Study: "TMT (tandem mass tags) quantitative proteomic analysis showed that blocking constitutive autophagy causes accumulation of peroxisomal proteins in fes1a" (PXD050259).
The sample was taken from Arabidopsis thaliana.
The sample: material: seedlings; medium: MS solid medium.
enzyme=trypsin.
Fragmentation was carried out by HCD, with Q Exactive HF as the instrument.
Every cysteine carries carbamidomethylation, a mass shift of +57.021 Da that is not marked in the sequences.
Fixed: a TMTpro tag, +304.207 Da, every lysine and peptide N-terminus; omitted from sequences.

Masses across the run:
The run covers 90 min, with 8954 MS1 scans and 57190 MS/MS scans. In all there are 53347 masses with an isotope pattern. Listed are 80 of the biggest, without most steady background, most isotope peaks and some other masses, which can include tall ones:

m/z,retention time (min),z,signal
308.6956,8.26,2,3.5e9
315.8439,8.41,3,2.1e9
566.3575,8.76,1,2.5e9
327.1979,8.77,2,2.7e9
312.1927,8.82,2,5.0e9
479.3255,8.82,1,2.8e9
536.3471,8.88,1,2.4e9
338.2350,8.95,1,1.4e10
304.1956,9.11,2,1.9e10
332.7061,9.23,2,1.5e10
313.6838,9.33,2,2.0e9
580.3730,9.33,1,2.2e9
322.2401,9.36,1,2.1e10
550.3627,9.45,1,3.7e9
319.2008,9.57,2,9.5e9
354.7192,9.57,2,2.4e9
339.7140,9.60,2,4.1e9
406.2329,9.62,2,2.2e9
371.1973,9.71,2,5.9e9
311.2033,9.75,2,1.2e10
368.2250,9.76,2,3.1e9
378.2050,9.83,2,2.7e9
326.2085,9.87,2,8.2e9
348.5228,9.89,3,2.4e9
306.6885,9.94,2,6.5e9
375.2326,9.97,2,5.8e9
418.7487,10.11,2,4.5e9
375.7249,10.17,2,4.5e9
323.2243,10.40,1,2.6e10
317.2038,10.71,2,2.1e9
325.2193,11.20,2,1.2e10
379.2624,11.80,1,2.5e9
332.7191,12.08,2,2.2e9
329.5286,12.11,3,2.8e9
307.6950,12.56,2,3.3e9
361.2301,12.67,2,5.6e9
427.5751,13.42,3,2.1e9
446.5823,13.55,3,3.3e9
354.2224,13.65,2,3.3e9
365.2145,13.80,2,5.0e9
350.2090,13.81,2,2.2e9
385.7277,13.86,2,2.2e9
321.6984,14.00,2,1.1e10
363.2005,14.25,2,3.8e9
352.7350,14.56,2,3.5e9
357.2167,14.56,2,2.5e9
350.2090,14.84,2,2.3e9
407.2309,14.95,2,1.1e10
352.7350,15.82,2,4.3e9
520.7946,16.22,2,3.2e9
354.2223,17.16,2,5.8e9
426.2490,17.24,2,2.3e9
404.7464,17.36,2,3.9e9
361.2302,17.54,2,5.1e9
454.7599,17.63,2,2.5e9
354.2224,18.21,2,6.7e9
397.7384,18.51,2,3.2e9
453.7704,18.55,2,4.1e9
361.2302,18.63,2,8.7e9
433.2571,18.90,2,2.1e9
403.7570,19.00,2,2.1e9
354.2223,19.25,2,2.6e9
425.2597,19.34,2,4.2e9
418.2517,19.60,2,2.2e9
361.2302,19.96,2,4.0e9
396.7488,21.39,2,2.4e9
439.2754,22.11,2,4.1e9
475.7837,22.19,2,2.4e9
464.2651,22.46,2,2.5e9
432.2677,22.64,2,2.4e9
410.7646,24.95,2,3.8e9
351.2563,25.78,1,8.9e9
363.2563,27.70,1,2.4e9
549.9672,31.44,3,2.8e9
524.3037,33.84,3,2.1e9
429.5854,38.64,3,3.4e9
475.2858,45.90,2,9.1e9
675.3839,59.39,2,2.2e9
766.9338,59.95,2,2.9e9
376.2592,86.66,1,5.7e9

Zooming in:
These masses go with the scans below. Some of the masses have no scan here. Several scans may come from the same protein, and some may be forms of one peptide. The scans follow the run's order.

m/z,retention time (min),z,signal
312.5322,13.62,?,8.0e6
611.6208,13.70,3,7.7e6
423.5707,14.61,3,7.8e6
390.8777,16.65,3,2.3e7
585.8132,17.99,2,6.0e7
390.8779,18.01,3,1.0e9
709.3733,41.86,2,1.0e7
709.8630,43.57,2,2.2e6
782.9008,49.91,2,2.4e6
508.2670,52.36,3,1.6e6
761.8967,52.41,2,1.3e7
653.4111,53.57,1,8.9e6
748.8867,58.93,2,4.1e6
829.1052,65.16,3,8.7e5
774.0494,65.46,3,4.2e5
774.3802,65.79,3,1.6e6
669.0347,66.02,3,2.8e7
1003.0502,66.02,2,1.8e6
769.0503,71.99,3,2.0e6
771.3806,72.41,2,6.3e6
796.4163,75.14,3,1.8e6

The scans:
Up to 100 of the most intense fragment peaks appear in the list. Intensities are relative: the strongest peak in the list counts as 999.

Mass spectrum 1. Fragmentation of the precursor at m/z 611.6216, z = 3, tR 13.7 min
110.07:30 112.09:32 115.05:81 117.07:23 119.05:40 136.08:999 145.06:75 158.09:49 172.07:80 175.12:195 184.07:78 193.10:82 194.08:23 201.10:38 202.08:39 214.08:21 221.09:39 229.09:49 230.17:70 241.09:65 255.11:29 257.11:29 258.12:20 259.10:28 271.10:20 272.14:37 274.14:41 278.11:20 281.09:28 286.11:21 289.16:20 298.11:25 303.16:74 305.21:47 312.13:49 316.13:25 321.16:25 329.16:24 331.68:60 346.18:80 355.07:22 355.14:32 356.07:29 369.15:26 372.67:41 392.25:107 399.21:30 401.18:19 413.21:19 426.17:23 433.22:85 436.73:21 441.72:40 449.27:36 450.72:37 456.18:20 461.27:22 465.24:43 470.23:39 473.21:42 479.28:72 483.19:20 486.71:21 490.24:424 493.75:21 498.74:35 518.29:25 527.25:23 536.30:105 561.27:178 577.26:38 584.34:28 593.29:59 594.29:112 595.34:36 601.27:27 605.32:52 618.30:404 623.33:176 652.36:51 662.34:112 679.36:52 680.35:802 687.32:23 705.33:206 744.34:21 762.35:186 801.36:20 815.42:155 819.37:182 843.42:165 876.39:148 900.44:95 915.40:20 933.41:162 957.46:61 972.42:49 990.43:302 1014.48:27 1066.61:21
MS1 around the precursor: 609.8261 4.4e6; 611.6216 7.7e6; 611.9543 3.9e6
Likeliest peptide: SSGSGYGGGGGSGAGSGNR
Probability correct: 0.99
Explained peaks: imm Y = 136.08, b5 = 680.35, y5 = 490.24, y7 = 618.30, y13 = 990.43, y8 = 705.33, y1 = 175.12, y9 = 762.35, y10 = 819.37, y6 = 561.27, b4 = 623.33, b6 = 843.42, y12 = 933.41, a6 = 815.42, y11 = 876.39, b5-H2O = 662.34, b1 = 392.25, b3 = 536.30, b7 = 900.44, y4 = 433.22, int. GY-CO = 193.10, int. GG = 115.05, y3 = 346.18, int. GN = 172.07, int. GSG-H2O = 184.07, int. SG = 145.06, b2 = 479.28, int. SGN-H2O = 241.09, b8 = 957.46, b4-H2O = 605.32, a5 = 652.36, y1-NH3 = 158.09, int. GGGG = 229.09, y13-H2O = 972.42, tag ion = 305.21, y5-NH3 = 473.21, y9-H2O++ = 372.67, int. GY = 221.09, int. GSG = 202.08, y2-NH3 = 272.14, a4 = 595.34, imm R-NH3 = 112.09, int. SGN = 259.10, y7-NH3 = 601.27, b9 = 1014.48, int. GSGN = 316.13, b3-H2O = 518.29, y3-NH3 = 329.16, int. SG-CO = 117.07, y8-H2O = 687.32, b2-H2O = 461.27, y13-H2O++ = 486.71, y9-H2O = 744.34, y12-H2O = 915.40, int. GYG = 278.11, y10-H2O = 801.36, y2 = 289.16, y10-H2O++ = 401.18

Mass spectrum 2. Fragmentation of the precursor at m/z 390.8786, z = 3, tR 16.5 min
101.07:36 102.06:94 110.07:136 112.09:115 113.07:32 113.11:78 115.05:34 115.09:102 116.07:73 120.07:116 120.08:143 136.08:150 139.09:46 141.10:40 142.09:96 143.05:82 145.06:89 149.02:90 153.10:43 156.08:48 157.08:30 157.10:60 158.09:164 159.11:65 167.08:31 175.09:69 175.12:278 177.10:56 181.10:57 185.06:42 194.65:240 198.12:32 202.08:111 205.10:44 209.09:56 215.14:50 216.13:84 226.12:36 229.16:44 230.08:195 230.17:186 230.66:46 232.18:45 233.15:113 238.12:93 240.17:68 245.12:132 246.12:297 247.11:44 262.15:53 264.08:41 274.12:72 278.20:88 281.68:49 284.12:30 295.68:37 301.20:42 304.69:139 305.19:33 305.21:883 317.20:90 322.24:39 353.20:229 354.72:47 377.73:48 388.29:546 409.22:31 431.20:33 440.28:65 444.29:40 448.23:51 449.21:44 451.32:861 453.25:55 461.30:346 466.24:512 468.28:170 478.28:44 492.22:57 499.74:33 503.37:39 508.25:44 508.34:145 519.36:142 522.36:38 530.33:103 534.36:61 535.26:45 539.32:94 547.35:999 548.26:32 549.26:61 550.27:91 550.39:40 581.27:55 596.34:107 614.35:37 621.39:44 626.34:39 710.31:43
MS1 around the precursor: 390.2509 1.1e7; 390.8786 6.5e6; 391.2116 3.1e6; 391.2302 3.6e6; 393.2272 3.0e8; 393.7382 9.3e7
Likeliest peptide: REDGFSR
Probability correct: 0.99
Explained peaks: tag ion = 305.21, y4 = 466.24, y1 = 175.12, b3++ = 353.20, y1-NH3 = 158.09, imm F = 120.08, y2-NH3 = 245.12, imm R-NH3 = 112.09, imm E = 102.06, y5 = 581.27, y2 = 262.15, y4-H2O = 448.23, y4-NH3 = 449.21, y6 = 710.31, b2++ = 295.68, y3 = 409.22

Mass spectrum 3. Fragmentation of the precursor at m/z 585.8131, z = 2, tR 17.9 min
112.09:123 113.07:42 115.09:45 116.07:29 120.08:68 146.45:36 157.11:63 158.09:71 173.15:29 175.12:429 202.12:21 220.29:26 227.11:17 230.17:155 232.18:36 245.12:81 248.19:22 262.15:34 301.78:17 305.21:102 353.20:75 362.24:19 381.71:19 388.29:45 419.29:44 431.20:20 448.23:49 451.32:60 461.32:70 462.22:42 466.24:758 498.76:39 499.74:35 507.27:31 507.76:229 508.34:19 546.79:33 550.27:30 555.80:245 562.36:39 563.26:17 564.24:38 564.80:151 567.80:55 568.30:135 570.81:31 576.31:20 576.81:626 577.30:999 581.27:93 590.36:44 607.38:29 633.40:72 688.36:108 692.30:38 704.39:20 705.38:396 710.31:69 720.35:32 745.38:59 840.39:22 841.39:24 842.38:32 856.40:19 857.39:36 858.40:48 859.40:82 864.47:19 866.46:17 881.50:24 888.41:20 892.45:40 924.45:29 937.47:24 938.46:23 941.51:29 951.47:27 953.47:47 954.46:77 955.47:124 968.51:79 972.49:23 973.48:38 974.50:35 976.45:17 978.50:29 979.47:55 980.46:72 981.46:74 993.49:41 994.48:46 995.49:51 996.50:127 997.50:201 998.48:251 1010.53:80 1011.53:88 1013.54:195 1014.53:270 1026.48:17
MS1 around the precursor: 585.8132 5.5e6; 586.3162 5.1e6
Same neutral mass as scan 2, at another charge. Shared peaks include scan 2's y1, y2, y4, y5 and y6.
Likeliest peptide: REDGFSR
Probability correct: 0.99
Explained peaks: precursor-NH3++ = 577.30, y4 = 466.24, precursor-H2O++ = 576.81, y1 = 175.12, b3 = 705.38, b6 = 996.50, imm R-NH3 = 112.09, b3-NH3 = 688.36, tag ion = 305.21, y5 = 581.27, y2-NH3 = 245.12, a6 = 968.51, y1-NH3 = 158.09, b1 = 461.32, y6 = 710.31, imm F = 120.08, y1-H2O = 157.11, b4-NH3 = 745.38, y4-H2O = 448.23, b2 = 590.36, b5-NH3 = 892.45, a2 = 562.36, b6++ = 498.76, y6-H2O = 692.30, y5-NH3 = 564.24, y2 = 262.15, b6-H2O = 978.50, b4++ = 381.71, y5-H2O = 563.26

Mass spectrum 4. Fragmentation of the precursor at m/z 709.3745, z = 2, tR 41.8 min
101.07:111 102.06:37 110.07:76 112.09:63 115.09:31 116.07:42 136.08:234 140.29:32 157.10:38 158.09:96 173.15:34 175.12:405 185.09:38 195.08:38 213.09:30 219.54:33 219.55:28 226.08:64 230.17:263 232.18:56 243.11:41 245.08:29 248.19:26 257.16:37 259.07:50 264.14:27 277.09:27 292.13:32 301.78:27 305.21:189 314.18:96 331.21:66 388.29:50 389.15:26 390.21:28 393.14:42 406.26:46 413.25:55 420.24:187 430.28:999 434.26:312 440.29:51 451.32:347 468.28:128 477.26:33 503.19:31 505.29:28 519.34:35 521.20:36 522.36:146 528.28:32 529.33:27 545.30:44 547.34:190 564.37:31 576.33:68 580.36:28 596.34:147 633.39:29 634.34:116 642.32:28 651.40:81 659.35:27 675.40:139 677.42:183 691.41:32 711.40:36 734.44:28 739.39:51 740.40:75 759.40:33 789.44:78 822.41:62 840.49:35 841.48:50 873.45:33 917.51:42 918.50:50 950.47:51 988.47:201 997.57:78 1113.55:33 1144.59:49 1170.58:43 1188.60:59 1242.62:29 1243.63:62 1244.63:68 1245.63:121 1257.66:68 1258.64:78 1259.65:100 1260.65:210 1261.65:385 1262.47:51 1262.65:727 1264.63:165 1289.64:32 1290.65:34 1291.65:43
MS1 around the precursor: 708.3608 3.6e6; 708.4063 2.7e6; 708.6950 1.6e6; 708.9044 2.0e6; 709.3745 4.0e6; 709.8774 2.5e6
Likeliest peptide: YQYNDVGVR
Probability correct: 0.99
Explained peaks: y4 = 430.28, y1 = 175.12, imm Y = 136.08, b5 = 988.47, tag ion = 305.21, b2 = 596.34, b1 = 468.28, imm Q = 101.07, y3-NH3 = 314.18, y1-NH3 = 158.09, b8 isotope = 1244.63, y3 = 331.21, imm R-NH3 = 112.09, b8 = 1243.63, y7 = 822.41, y4-NH3 = 413.25, a1 = 440.29, y8 = 950.47, y5 = 545.30, int. YND = 393.14, y2-NH3 = 257.16, int. QYND = 521.20, b3 = 759.40, y5-NH3 = 528.28, y6-NH3 = 642.32, y6 = 659.35

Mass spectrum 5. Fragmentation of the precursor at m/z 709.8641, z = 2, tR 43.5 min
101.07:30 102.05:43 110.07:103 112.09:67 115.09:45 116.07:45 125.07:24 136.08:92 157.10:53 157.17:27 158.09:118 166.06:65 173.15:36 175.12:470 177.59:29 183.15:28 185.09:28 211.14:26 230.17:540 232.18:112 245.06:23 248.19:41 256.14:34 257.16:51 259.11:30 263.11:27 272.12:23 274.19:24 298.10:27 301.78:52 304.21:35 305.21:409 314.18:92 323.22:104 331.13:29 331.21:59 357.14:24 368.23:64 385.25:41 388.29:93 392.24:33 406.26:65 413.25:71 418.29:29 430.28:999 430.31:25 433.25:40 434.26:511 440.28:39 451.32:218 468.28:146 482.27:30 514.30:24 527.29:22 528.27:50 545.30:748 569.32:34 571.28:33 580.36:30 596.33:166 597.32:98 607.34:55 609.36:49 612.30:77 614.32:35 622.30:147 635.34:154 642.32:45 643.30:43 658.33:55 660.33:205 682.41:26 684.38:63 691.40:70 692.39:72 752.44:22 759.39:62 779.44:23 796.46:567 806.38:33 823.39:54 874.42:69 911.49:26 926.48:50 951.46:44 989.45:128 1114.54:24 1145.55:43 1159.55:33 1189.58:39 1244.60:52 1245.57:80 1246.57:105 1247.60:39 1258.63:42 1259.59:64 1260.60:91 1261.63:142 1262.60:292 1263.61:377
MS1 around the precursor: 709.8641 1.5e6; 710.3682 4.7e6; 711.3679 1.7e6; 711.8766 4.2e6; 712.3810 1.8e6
Relative to scan 4, the neutral mass is about 0.98 Da heavier. Shared peaks include scan 4's b1, b2, b3, y1, y3, y4 and y5. Shifted by that mass: scan 4's b5 to 989.45, b8 to 1244.60, y6 to 660.33, y7 to 823.39, y8 to 951.46.
Likeliest peptide: YQYN[Deamidated]DVGVR
Probability correct: 0.99
Explained peaks: y4 = 430.28, y5 = 545.30, y1 = 175.12, tag ion = 305.21, y6 = 660.33, b2 = 596.33, b1 = 468.28, b5 = 989.45, y1-NH3 = 158.09, y3-NH3 = 314.18, imm Y = 136.08, y4-NH3 = 413.25, b4 = 874.42, imm R-NH3 = 112.09, b3 = 759.39, y3 = 331.21, y7 = 823.39, b8 = 1244.60, y2-NH3 = 257.16, y5-NH3 = 528.27, y6-H2O = 642.32, y8 = 951.46, y6-NH3 = 643.30, a1 = 440.28, imm Q = 101.07, y2 = 274.19, int. DVG = 272.12, y5-H2O = 527.29

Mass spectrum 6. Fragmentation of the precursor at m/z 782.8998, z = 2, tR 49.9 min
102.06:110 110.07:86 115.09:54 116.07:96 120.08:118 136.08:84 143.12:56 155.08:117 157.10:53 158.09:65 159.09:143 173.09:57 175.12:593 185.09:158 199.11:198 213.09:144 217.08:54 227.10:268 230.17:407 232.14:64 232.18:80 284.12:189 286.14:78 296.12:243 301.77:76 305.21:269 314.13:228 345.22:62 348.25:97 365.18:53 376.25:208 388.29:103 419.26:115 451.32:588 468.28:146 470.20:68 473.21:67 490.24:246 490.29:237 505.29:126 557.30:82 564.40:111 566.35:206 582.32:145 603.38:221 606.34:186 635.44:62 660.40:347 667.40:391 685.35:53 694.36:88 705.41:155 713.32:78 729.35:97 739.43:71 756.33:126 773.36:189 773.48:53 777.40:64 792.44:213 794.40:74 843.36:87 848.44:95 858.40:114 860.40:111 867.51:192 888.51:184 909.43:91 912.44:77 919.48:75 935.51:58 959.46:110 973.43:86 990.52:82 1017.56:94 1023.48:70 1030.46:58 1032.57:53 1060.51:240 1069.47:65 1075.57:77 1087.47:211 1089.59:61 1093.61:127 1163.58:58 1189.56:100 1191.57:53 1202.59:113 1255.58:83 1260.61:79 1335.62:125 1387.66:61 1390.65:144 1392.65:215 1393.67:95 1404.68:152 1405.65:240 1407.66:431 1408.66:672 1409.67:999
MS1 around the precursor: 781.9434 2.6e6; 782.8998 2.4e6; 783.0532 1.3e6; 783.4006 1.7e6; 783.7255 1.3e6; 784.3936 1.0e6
Likeliest peptide: AETVSPGEWER
Probability correct: 0.99
Explained peaks: y1 = 175.12, tag ion = 305.21, y3 = 490.24, y9 = 1060.51, b5 = 792.44, b1 = 376.25, int. PGE = 284.12, y6 = 773.36, b3 = 606.34, b4 = 705.41, imm W = 159.09, y6-NH3 = 756.33, b2 = 505.29, y7 = 860.40, imm E = 102.06, y8 = 959.46, a1 = 348.25, y7-NH3 = 843.36, b8 = 1075.57, y3-NH3 = 473.21, y1-NH3 = 158.09
Probable second peptide in the scan: NALGIDEPDAAAM[Oxidation]HM[Oxidation]EIGR [z=3] - y2 = 232.14, y3 = 345.22, b2 = 490.29, b3 = 603.38, b4 = 660.40, b5 = 773.48, b6 = 888.51, b7 = 1017.56

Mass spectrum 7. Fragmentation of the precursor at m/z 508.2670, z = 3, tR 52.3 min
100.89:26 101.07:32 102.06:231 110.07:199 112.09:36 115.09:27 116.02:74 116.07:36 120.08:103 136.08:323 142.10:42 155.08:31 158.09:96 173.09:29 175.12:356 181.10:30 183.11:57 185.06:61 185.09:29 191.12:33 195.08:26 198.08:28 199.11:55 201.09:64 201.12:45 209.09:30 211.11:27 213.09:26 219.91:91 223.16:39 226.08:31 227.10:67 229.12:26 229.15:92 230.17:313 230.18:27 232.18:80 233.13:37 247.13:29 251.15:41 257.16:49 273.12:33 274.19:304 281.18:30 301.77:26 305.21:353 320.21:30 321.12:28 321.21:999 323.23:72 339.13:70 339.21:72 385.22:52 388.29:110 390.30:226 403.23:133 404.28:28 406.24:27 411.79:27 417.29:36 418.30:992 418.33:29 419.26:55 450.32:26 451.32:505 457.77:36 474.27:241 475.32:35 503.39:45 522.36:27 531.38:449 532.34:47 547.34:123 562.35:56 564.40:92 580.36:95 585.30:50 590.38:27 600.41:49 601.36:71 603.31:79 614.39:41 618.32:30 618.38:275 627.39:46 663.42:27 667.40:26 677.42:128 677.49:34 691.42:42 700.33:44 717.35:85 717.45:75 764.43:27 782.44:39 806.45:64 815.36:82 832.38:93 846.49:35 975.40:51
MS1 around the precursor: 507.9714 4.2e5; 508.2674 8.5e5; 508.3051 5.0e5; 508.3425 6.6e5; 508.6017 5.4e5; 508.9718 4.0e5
Likeliest peptide: LLCDNEAEVR
Probability correct: 0.99
Explained peaks: b1 = 418.30, b2 = 531.38, y1 = 175.12, tag ion = 305.21, y2 = 274.19, y4 = 474.27, imm E = 102.06, a1 = 390.30, y3 = 403.23, y1-NH3 = 158.09, y7 = 832.38, y6 = 717.35, y7-NH3 = 815.36, y5 = 603.31, b4 = 806.45, y3-H2O = 385.22, y5-H2O = 585.30, y2-NH3 = 257.16, a2 = 503.39, y6-NH3 = 700.33, b3 = 691.42, imm R-NH3 = 112.09, a3 = 663.42
Probable second peptide in the scan: IEAVEPEK [z=3] - y1 = 451.32, b2 = 547.34, y2 = 580.36, b3 = 618.38, y3 = 677.42, b4 = 717.45, b5 = 846.49

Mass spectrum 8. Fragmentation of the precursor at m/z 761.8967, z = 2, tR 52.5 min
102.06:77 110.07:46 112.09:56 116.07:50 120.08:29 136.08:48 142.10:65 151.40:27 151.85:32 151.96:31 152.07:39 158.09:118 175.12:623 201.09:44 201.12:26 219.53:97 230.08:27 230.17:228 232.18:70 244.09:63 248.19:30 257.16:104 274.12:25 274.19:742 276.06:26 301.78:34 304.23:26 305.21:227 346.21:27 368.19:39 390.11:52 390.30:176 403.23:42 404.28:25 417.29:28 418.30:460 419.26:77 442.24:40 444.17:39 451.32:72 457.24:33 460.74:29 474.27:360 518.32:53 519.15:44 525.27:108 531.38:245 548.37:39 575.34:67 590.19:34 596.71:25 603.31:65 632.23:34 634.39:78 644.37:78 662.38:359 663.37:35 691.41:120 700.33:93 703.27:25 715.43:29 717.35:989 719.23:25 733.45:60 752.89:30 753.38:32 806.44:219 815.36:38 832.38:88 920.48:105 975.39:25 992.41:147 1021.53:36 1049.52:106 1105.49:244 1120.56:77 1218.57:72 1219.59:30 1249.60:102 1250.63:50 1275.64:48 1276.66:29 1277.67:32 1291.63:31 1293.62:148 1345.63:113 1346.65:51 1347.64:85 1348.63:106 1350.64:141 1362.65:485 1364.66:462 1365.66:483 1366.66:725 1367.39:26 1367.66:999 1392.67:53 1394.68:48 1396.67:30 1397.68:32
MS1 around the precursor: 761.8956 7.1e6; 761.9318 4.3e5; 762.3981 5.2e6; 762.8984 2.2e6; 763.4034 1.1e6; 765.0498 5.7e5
Same neutral mass as scan 7, at another charge and at about the same time. The peaks in common include scan 7's b4, y1, y2, y3, y4, y5, y6 and y7.
Likeliest peptide: LLCDNEAEVR
Probability correct: 0.99
Explained peaks: y6 = 717.35, y2 = 274.19, y1 = 175.12, b1 = 418.30, y4 = 474.27, b2 = 531.38, y9 = 1105.49, tag ion = 305.21, b4 = 806.44, a1 = 390.30, y8 = 992.41, b3 = 691.41, y1-NH3 = 158.09, b6 = 1049.52, b5 = 920.48, y2-NH3 = 257.16, b8 = 1249.60, y6-NH3 = 700.33, y7 = 832.38, imm E = 102.06, b7 = 1120.56, y5 = 603.31, int. NE = 244.09, imm R-NH3 = 112.09, int. CDN = 390.11, int. EA = 201.09, int. CDNE = 519.15, y3 = 403.23, int. NEAE = 444.17, y7-NH3 = 815.36, a6 = 1021.53, y4-NH3 = 457.24, precursor-NH3++ = 753.38, precursor-H2O++ = 752.89, int. DN = 230.08, int. CD = 276.06, y8-NH3 = 975.39, int. LC = 274.12

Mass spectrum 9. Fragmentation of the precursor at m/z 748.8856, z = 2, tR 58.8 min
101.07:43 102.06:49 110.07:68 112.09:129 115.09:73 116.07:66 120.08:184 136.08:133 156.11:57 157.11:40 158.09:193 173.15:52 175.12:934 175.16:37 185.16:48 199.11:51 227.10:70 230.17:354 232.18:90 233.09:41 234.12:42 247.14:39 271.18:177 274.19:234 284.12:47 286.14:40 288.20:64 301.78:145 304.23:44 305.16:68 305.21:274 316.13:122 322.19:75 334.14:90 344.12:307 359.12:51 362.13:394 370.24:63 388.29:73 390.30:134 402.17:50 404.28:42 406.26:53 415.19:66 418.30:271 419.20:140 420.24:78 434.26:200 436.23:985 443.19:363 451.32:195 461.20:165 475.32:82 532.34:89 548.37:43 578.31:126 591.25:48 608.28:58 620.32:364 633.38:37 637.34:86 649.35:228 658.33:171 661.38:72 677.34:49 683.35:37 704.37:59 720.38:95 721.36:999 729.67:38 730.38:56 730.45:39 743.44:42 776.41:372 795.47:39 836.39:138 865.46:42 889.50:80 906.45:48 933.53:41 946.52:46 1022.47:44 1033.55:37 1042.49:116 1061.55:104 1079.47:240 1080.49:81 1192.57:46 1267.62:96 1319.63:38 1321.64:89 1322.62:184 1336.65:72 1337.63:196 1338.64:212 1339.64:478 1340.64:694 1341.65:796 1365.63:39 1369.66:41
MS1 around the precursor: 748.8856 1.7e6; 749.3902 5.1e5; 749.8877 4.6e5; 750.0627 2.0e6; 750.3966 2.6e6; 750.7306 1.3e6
Likeliest peptide: LGGEDIGDNFR
Probability correct: 0.99
Explained peaks: y6 = 721.36, y3 = 436.23, y1 = 175.12, b5 = 776.41, tag ion = 305.21, b1 = 418.30, y10 = 1079.47, y1-NH3 = 158.09, imm F = 120.08, y3-NH3 = 419.20, y7 = 836.39, a1 = 390.30, imm R-NH3 = 112.09, b8 = 1061.55, b3 = 532.34, b2 = 475.32, b6 = 889.50, y2 = 322.19, b4 = 661.38, y2-NH3 = 305.16, y5 = 608.28, int. GGED = 359.12, imm E = 102.06, y5-NH3 = 591.25, b7 = 946.52, y9 = 1022.47, int. DIG = 286.14, y1-H2O = 157.11, a4 = 633.38, a8 = 1033.55

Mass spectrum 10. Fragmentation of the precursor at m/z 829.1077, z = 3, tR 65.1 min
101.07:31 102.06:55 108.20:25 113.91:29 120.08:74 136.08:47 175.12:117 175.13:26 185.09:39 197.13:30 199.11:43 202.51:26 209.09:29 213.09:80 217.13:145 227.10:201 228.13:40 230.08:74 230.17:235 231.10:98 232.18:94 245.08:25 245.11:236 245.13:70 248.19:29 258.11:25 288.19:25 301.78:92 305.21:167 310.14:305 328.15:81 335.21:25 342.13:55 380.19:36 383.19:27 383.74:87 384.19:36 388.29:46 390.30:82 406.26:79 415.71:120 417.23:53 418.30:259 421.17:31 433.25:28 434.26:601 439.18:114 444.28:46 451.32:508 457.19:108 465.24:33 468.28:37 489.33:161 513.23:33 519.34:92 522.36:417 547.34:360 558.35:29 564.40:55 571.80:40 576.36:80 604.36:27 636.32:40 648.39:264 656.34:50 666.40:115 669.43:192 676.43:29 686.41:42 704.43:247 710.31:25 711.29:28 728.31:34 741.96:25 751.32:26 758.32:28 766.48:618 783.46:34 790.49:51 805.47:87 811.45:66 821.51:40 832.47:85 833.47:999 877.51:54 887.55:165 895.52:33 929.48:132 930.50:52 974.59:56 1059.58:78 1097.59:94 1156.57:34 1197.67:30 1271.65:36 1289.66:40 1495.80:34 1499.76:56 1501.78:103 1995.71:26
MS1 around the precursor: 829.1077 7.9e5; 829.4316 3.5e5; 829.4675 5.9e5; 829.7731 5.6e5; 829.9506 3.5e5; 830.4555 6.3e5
Likeliest peptide: IASQEPETEVSDEPFAK
Probability correct: 0.99
Explained peaks: b5 = 833.47, y4 = 766.48, y1 = 451.32, y2 = 522.36, int. PET-H2O = 310.14, b1 = 418.30, b4 = 704.43, y3 = 669.43, tag ion = 305.21, b2 = 489.33, int. EPET = 457.19, y7 = 1097.59, y4++ = 383.74, a5 = 805.47, a1 = 390.30, int. PET = 328.15, b3 = 576.36, imm F = 120.08, imm E = 102.06, int. DEP = 342.13, y5-H2O = 877.51, b4-H2O = 686.41, b9 = 1289.66, b9-H2O = 1271.65, y5 = 895.52, imm Q = 101.07, b3-H2O = 558.35, a4 = 676.43, y3++ = 335.21

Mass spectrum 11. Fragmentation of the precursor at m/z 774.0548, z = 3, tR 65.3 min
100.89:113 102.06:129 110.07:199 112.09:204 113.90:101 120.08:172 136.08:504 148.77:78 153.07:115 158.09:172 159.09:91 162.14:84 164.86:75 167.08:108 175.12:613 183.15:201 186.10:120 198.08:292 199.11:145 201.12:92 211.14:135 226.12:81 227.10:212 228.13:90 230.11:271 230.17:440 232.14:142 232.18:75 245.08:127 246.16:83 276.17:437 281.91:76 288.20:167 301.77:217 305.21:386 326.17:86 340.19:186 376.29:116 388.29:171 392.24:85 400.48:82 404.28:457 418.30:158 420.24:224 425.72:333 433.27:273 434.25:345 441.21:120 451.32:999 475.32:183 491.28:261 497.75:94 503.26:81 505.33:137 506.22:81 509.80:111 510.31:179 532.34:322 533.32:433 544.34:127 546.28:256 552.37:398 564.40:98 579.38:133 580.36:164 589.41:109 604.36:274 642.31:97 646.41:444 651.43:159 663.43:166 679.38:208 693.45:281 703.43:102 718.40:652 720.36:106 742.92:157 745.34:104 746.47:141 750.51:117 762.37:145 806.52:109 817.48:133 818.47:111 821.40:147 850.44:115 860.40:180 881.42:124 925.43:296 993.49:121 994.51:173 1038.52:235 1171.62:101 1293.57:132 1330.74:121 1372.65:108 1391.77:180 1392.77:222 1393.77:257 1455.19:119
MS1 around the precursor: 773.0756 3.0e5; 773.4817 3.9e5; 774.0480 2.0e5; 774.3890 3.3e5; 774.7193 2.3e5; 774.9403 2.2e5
Likeliest peptide: QVM[Oxidation]NGVCTALYTDEELR via the M+1 peak
Probability correct: 0.90
Explained peaks: y1 = 175.12, imm Y = 136.08, tag ion = 305.21, b2 = 532.34, y7 = 925.43, b1 = 433.27, y4 = 546.28, y8 = 1038.52, b3 = 679.38, imm R-NH3 = 112.09, y1-NH3 = 158.09, y2 = 288.20, y6 = 762.37, imm E = 102.06, b5 = 850.44, y6-NH3 = 745.34
Probable second peptide in the scan: ADLNVPLDDNQTITDDTR [z=3] - y2 = 276.17, b2 = 491.28, y4 = 506.22, b3 = 604.36, b4 = 718.40, y6 = 720.36, y7 = 821.40

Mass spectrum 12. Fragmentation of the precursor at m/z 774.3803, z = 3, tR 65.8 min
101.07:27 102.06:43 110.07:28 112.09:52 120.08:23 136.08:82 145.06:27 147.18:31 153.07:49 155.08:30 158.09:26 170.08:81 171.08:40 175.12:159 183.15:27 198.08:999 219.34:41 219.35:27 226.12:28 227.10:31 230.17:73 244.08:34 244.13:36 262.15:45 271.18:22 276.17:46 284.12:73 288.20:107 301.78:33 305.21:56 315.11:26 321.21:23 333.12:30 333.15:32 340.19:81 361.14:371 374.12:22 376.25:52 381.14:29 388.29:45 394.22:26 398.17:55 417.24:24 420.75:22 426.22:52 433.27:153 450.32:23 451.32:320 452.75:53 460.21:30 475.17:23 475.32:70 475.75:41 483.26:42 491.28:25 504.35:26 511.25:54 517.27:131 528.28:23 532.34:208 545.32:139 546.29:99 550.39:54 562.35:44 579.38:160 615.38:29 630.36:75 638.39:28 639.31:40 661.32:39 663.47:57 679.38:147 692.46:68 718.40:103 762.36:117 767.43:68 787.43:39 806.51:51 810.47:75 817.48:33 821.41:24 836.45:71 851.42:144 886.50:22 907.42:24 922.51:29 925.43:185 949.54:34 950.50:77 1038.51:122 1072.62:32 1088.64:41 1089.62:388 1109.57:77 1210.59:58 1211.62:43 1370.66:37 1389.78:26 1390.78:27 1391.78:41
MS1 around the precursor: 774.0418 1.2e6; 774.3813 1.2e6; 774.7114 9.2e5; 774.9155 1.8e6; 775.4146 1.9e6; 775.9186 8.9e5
Likeliest peptide: QVM[Oxidation]N[Deamidated]GVCTALYTDEELR via the M+1 peak
Probability correct: 0.90
Explained peaks: b2 = 532.34, y7 = 925.43, y1 = 175.12, b1 = 433.27, b3 = 679.38, b5 = 851.42, y8 = 1038.51, y6 = 762.36, y2 = 288.20, y4 = 546.29, imm Y = 136.08, b6 = 950.50, y10 = 1210.59, tag ion = 305.21, y8-NH3++ = 511.25, imm R-NH3 = 112.09, imm E = 102.06, y5 = 661.32, b5-CH4SO = 787.43, int. CTA = 333.12, b3-CH4SO = 615.38, imm Q = 101.07, y1-NH3 = 158.09, int. CTA-H2O = 315.11, a2 = 504.35, y3 = 417.24, int. TDEE = 475.17, y4-H2O = 528.28, y2-NH3 = 271.18, int. DEE = 374.12, b6-CH4SO = 886.50

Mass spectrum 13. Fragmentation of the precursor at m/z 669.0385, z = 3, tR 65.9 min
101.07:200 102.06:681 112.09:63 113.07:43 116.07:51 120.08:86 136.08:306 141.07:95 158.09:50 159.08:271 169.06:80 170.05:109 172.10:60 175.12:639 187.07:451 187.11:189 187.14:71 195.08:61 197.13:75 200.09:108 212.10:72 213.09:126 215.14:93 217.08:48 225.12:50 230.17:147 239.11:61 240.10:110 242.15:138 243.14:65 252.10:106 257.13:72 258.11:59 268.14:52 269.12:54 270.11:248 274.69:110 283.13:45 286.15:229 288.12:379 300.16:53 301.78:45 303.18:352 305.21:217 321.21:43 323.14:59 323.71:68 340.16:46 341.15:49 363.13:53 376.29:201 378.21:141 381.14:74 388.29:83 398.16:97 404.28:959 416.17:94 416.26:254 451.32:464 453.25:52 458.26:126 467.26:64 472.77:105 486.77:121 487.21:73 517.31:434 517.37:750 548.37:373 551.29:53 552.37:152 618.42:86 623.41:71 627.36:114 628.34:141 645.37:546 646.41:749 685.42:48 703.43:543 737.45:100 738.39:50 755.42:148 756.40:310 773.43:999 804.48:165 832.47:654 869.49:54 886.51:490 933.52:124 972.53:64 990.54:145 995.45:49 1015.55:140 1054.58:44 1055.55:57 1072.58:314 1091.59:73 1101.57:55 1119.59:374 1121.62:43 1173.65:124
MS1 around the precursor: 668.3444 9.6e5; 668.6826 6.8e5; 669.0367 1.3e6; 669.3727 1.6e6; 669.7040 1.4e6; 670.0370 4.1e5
Likeliest peptide: VLEGETGEIQQTIQR
Probability correct: 0.90
Explained peaks: y6 = 773.43, b1 = 404.28, b2 = 517.37, b3 = 646.41, imm E = 102.06, b5 = 832.47, y1 = 175.12, y5 = 645.37, b4 = 703.43, y7 = 886.51, int. EG = 187.07, y4 = 517.31, int. GET = 288.12, b8 = 1119.59, y2 = 303.18, y9 = 1072.58, y6-NH3 = 756.40, int. TG = 159.08, y3 = 416.26, int. GET-H2O = 270.11, y2-NH3 = 286.15, tag ion = 305.21, a1 = 376.29, imm Q = 101.07, a5 = 804.48, y6-H2O = 755.42, b7 = 990.54, y6-H2O++ = 378.21, y5-NH3 = 628.34, y8 = 1015.55, int. IQ = 242.15, b6 = 933.52, y5-H2O = 627.36, int. TG-H2O = 141.07, int. TI = 215.14, a3 = 618.42, int. EG-H2O = 169.06, int. TI-H2O = 197.13, a8 = 1091.59, int. QQ = 257.13, int. TI-CO = 187.14, int. LE = 243.14, b7-H2O = 972.53, imm R-NH3 = 112.09, y9-NH3 = 1055.55, b8-H2O = 1101.57, y7-NH3 = 869.49, int. LEG = 300.16, int. LE-H2O = 225.12, y1-NH3 = 158.09, b4-H2O = 685.42

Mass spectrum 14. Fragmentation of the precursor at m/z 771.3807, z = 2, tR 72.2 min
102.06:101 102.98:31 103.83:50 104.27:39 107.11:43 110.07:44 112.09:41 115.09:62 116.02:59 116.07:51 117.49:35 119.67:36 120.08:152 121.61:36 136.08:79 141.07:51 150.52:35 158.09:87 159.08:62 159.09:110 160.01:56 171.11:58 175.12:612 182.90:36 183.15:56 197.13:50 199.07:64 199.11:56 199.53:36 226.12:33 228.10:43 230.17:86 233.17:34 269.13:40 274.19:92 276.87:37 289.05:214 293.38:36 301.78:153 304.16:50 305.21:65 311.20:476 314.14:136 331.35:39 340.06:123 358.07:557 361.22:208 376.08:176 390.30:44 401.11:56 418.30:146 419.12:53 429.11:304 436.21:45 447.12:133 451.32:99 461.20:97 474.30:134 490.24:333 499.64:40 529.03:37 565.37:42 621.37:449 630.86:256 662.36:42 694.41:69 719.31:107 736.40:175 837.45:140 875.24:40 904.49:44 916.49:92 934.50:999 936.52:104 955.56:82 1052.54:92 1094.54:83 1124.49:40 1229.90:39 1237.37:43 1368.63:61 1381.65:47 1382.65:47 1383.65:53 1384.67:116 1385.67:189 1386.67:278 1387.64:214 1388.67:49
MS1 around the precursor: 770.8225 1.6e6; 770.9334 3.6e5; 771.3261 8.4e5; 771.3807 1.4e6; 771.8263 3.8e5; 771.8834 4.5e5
Likeliest peptide: LFEEGGDWER
Probability correct: 0.99
Explained peaks: y1 = 175.12, y3 = 490.24, imm F = 120.08, b1 = 418.30, imm W = 159.09, y6 = 719.31, imm E = 102.06, y1-NH3 = 158.09, b3 = 694.41, tag ion = 305.21, y2 = 304.16, a1 = 390.30, b2 = 565.37, imm R-NH3 = 112.09

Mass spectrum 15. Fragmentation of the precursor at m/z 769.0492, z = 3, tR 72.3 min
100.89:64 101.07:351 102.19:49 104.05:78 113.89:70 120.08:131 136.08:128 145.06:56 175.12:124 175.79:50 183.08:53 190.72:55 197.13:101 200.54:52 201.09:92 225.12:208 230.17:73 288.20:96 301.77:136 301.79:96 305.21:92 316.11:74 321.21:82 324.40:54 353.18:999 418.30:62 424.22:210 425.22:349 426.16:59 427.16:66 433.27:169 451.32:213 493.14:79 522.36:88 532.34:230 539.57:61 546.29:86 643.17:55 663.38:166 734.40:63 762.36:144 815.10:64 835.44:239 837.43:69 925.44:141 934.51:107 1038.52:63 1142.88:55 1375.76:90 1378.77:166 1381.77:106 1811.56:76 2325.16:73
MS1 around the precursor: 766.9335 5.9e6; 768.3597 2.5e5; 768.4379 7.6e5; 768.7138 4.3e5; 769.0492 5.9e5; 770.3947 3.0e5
Likeliest peptide: QVMN[Deamidated]GVCTALYTDEELR via the M+1 peak
Probability correct: 0.90
Explained peaks: imm Q = 101.07, b5 = 835.44, b2 = 532.34, b1 = 433.27, b3 = 663.38, y6 = 762.36, y7 = 925.44, imm Y = 136.08, y1 = 175.12, b6 = 934.51, y2 = 288.20, tag ion = 305.21, y4 = 546.29, imm M = 104.05, y8 = 1038.52

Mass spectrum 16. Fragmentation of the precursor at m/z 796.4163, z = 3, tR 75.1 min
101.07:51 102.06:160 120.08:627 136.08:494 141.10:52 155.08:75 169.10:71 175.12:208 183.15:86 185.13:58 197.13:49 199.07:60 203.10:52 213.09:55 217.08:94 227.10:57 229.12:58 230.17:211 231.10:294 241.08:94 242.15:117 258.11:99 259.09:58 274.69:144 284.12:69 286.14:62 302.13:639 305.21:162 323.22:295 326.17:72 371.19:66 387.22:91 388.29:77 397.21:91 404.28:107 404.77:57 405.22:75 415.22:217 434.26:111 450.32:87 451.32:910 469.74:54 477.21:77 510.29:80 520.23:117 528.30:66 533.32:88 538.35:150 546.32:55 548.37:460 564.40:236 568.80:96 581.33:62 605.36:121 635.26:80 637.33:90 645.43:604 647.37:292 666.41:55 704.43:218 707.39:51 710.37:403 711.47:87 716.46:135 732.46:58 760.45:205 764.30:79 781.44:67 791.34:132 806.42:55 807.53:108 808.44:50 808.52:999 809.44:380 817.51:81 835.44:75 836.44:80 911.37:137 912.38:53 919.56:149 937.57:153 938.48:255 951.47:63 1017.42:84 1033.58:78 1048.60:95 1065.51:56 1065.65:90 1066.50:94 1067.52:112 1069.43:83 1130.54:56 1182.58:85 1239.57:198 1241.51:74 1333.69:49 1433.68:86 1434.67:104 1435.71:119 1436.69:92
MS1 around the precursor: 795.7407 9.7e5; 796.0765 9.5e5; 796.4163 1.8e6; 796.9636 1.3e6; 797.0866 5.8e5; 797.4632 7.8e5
Likeliest peptide: EFEVEEDGFADVAPPK
Probability correct: 0.99
Explained peaks: y1 = 451.32, imm F = 120.08, y3 = 645.43, y2 = 548.37, b3 = 710.37, b4 = 809.44, y3++ = 323.22, b5 = 938.48, b8 = 1239.57, tag ion = 305.21, imm E = 102.06, y2++ = 274.69, y4 = 716.46, b6 = 1067.52, b1 = 434.26, a4 = 781.44, int. ADV = 286.14, b2 = 581.33

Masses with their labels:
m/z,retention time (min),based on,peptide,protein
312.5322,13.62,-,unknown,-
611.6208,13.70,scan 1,SSGSGYGGGGGSGAGSGNR,CP29B
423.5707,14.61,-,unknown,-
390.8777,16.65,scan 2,REDGFSR,CP29B (or a close relative)
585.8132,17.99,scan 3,REDGFSR,CP29B (or a close relative)
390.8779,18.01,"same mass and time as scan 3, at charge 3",REDGFSR,CP29B (or a close relative)
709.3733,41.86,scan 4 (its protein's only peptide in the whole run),YQYNDVGVR,PAP26 (rests on one peptide)
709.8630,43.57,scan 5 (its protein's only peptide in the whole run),YQYN[Deamidated]DVGVR,PAP26 (rests on one peptide)
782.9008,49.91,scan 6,AETVSPGEWER,LPA1
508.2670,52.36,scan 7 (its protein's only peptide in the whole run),LLCDNEAEVR,PP2AA3 (rests on one peptide)
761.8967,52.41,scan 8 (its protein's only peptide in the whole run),LLCDNEAEVR,PP2AA3 (rests on one peptide)
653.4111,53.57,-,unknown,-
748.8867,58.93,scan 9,LGGEDIGDNFR,LPA1
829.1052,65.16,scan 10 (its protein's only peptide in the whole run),IASQEPETEVSDEPFAK,mannose-1-phosphate guanylyltransferase (A0A178V7C0) (rests on one peptide)
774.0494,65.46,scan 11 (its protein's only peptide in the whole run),QVM[Oxidation]NGVCTALYTDEELR via the M+1 peak,OEP37 (rests on one peptide)
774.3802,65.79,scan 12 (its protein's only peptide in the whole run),QVM[Oxidation]N[Deamidated]GVCTALYTDEELR via the M+1 peak,OEP37 (rests on one peptide)
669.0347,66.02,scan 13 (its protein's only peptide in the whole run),VLEGETGEIQQTIQR,At5g18400 (rests on one peptide)
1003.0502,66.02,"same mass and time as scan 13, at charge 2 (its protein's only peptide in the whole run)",VLEGETGEIQQTIQR,At5g18400 (rests on one peptide)
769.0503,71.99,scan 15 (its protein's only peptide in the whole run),QVMN[Deamidated]GVCTALYTDEELR via the M+1 peak,OEP37 (rests on one peptide)
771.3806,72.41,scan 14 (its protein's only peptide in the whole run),LFEEGGDWER,RPN7 (rests on one peptide)
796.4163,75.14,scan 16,EFEVEEDGFADVAPPK,CP29B

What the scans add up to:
- Scans 1, 2, 3 and 16: 3 peptides of RNA-binding protein CP29B, chloroplastic (CP29B, Q9ZUU4). These scans cover residues 68-83, 173-179 and 187-205 of its 289 residues. 1 of the peptides could also come from a close relative.
- Scans 6 and 9: 2 peptides of Protein LOW PSII ACCUMULATION 1, chloroplastic (LPA1, Q9SRY4). These scans cover residues 173-183 and 387-397 of its 453 residues.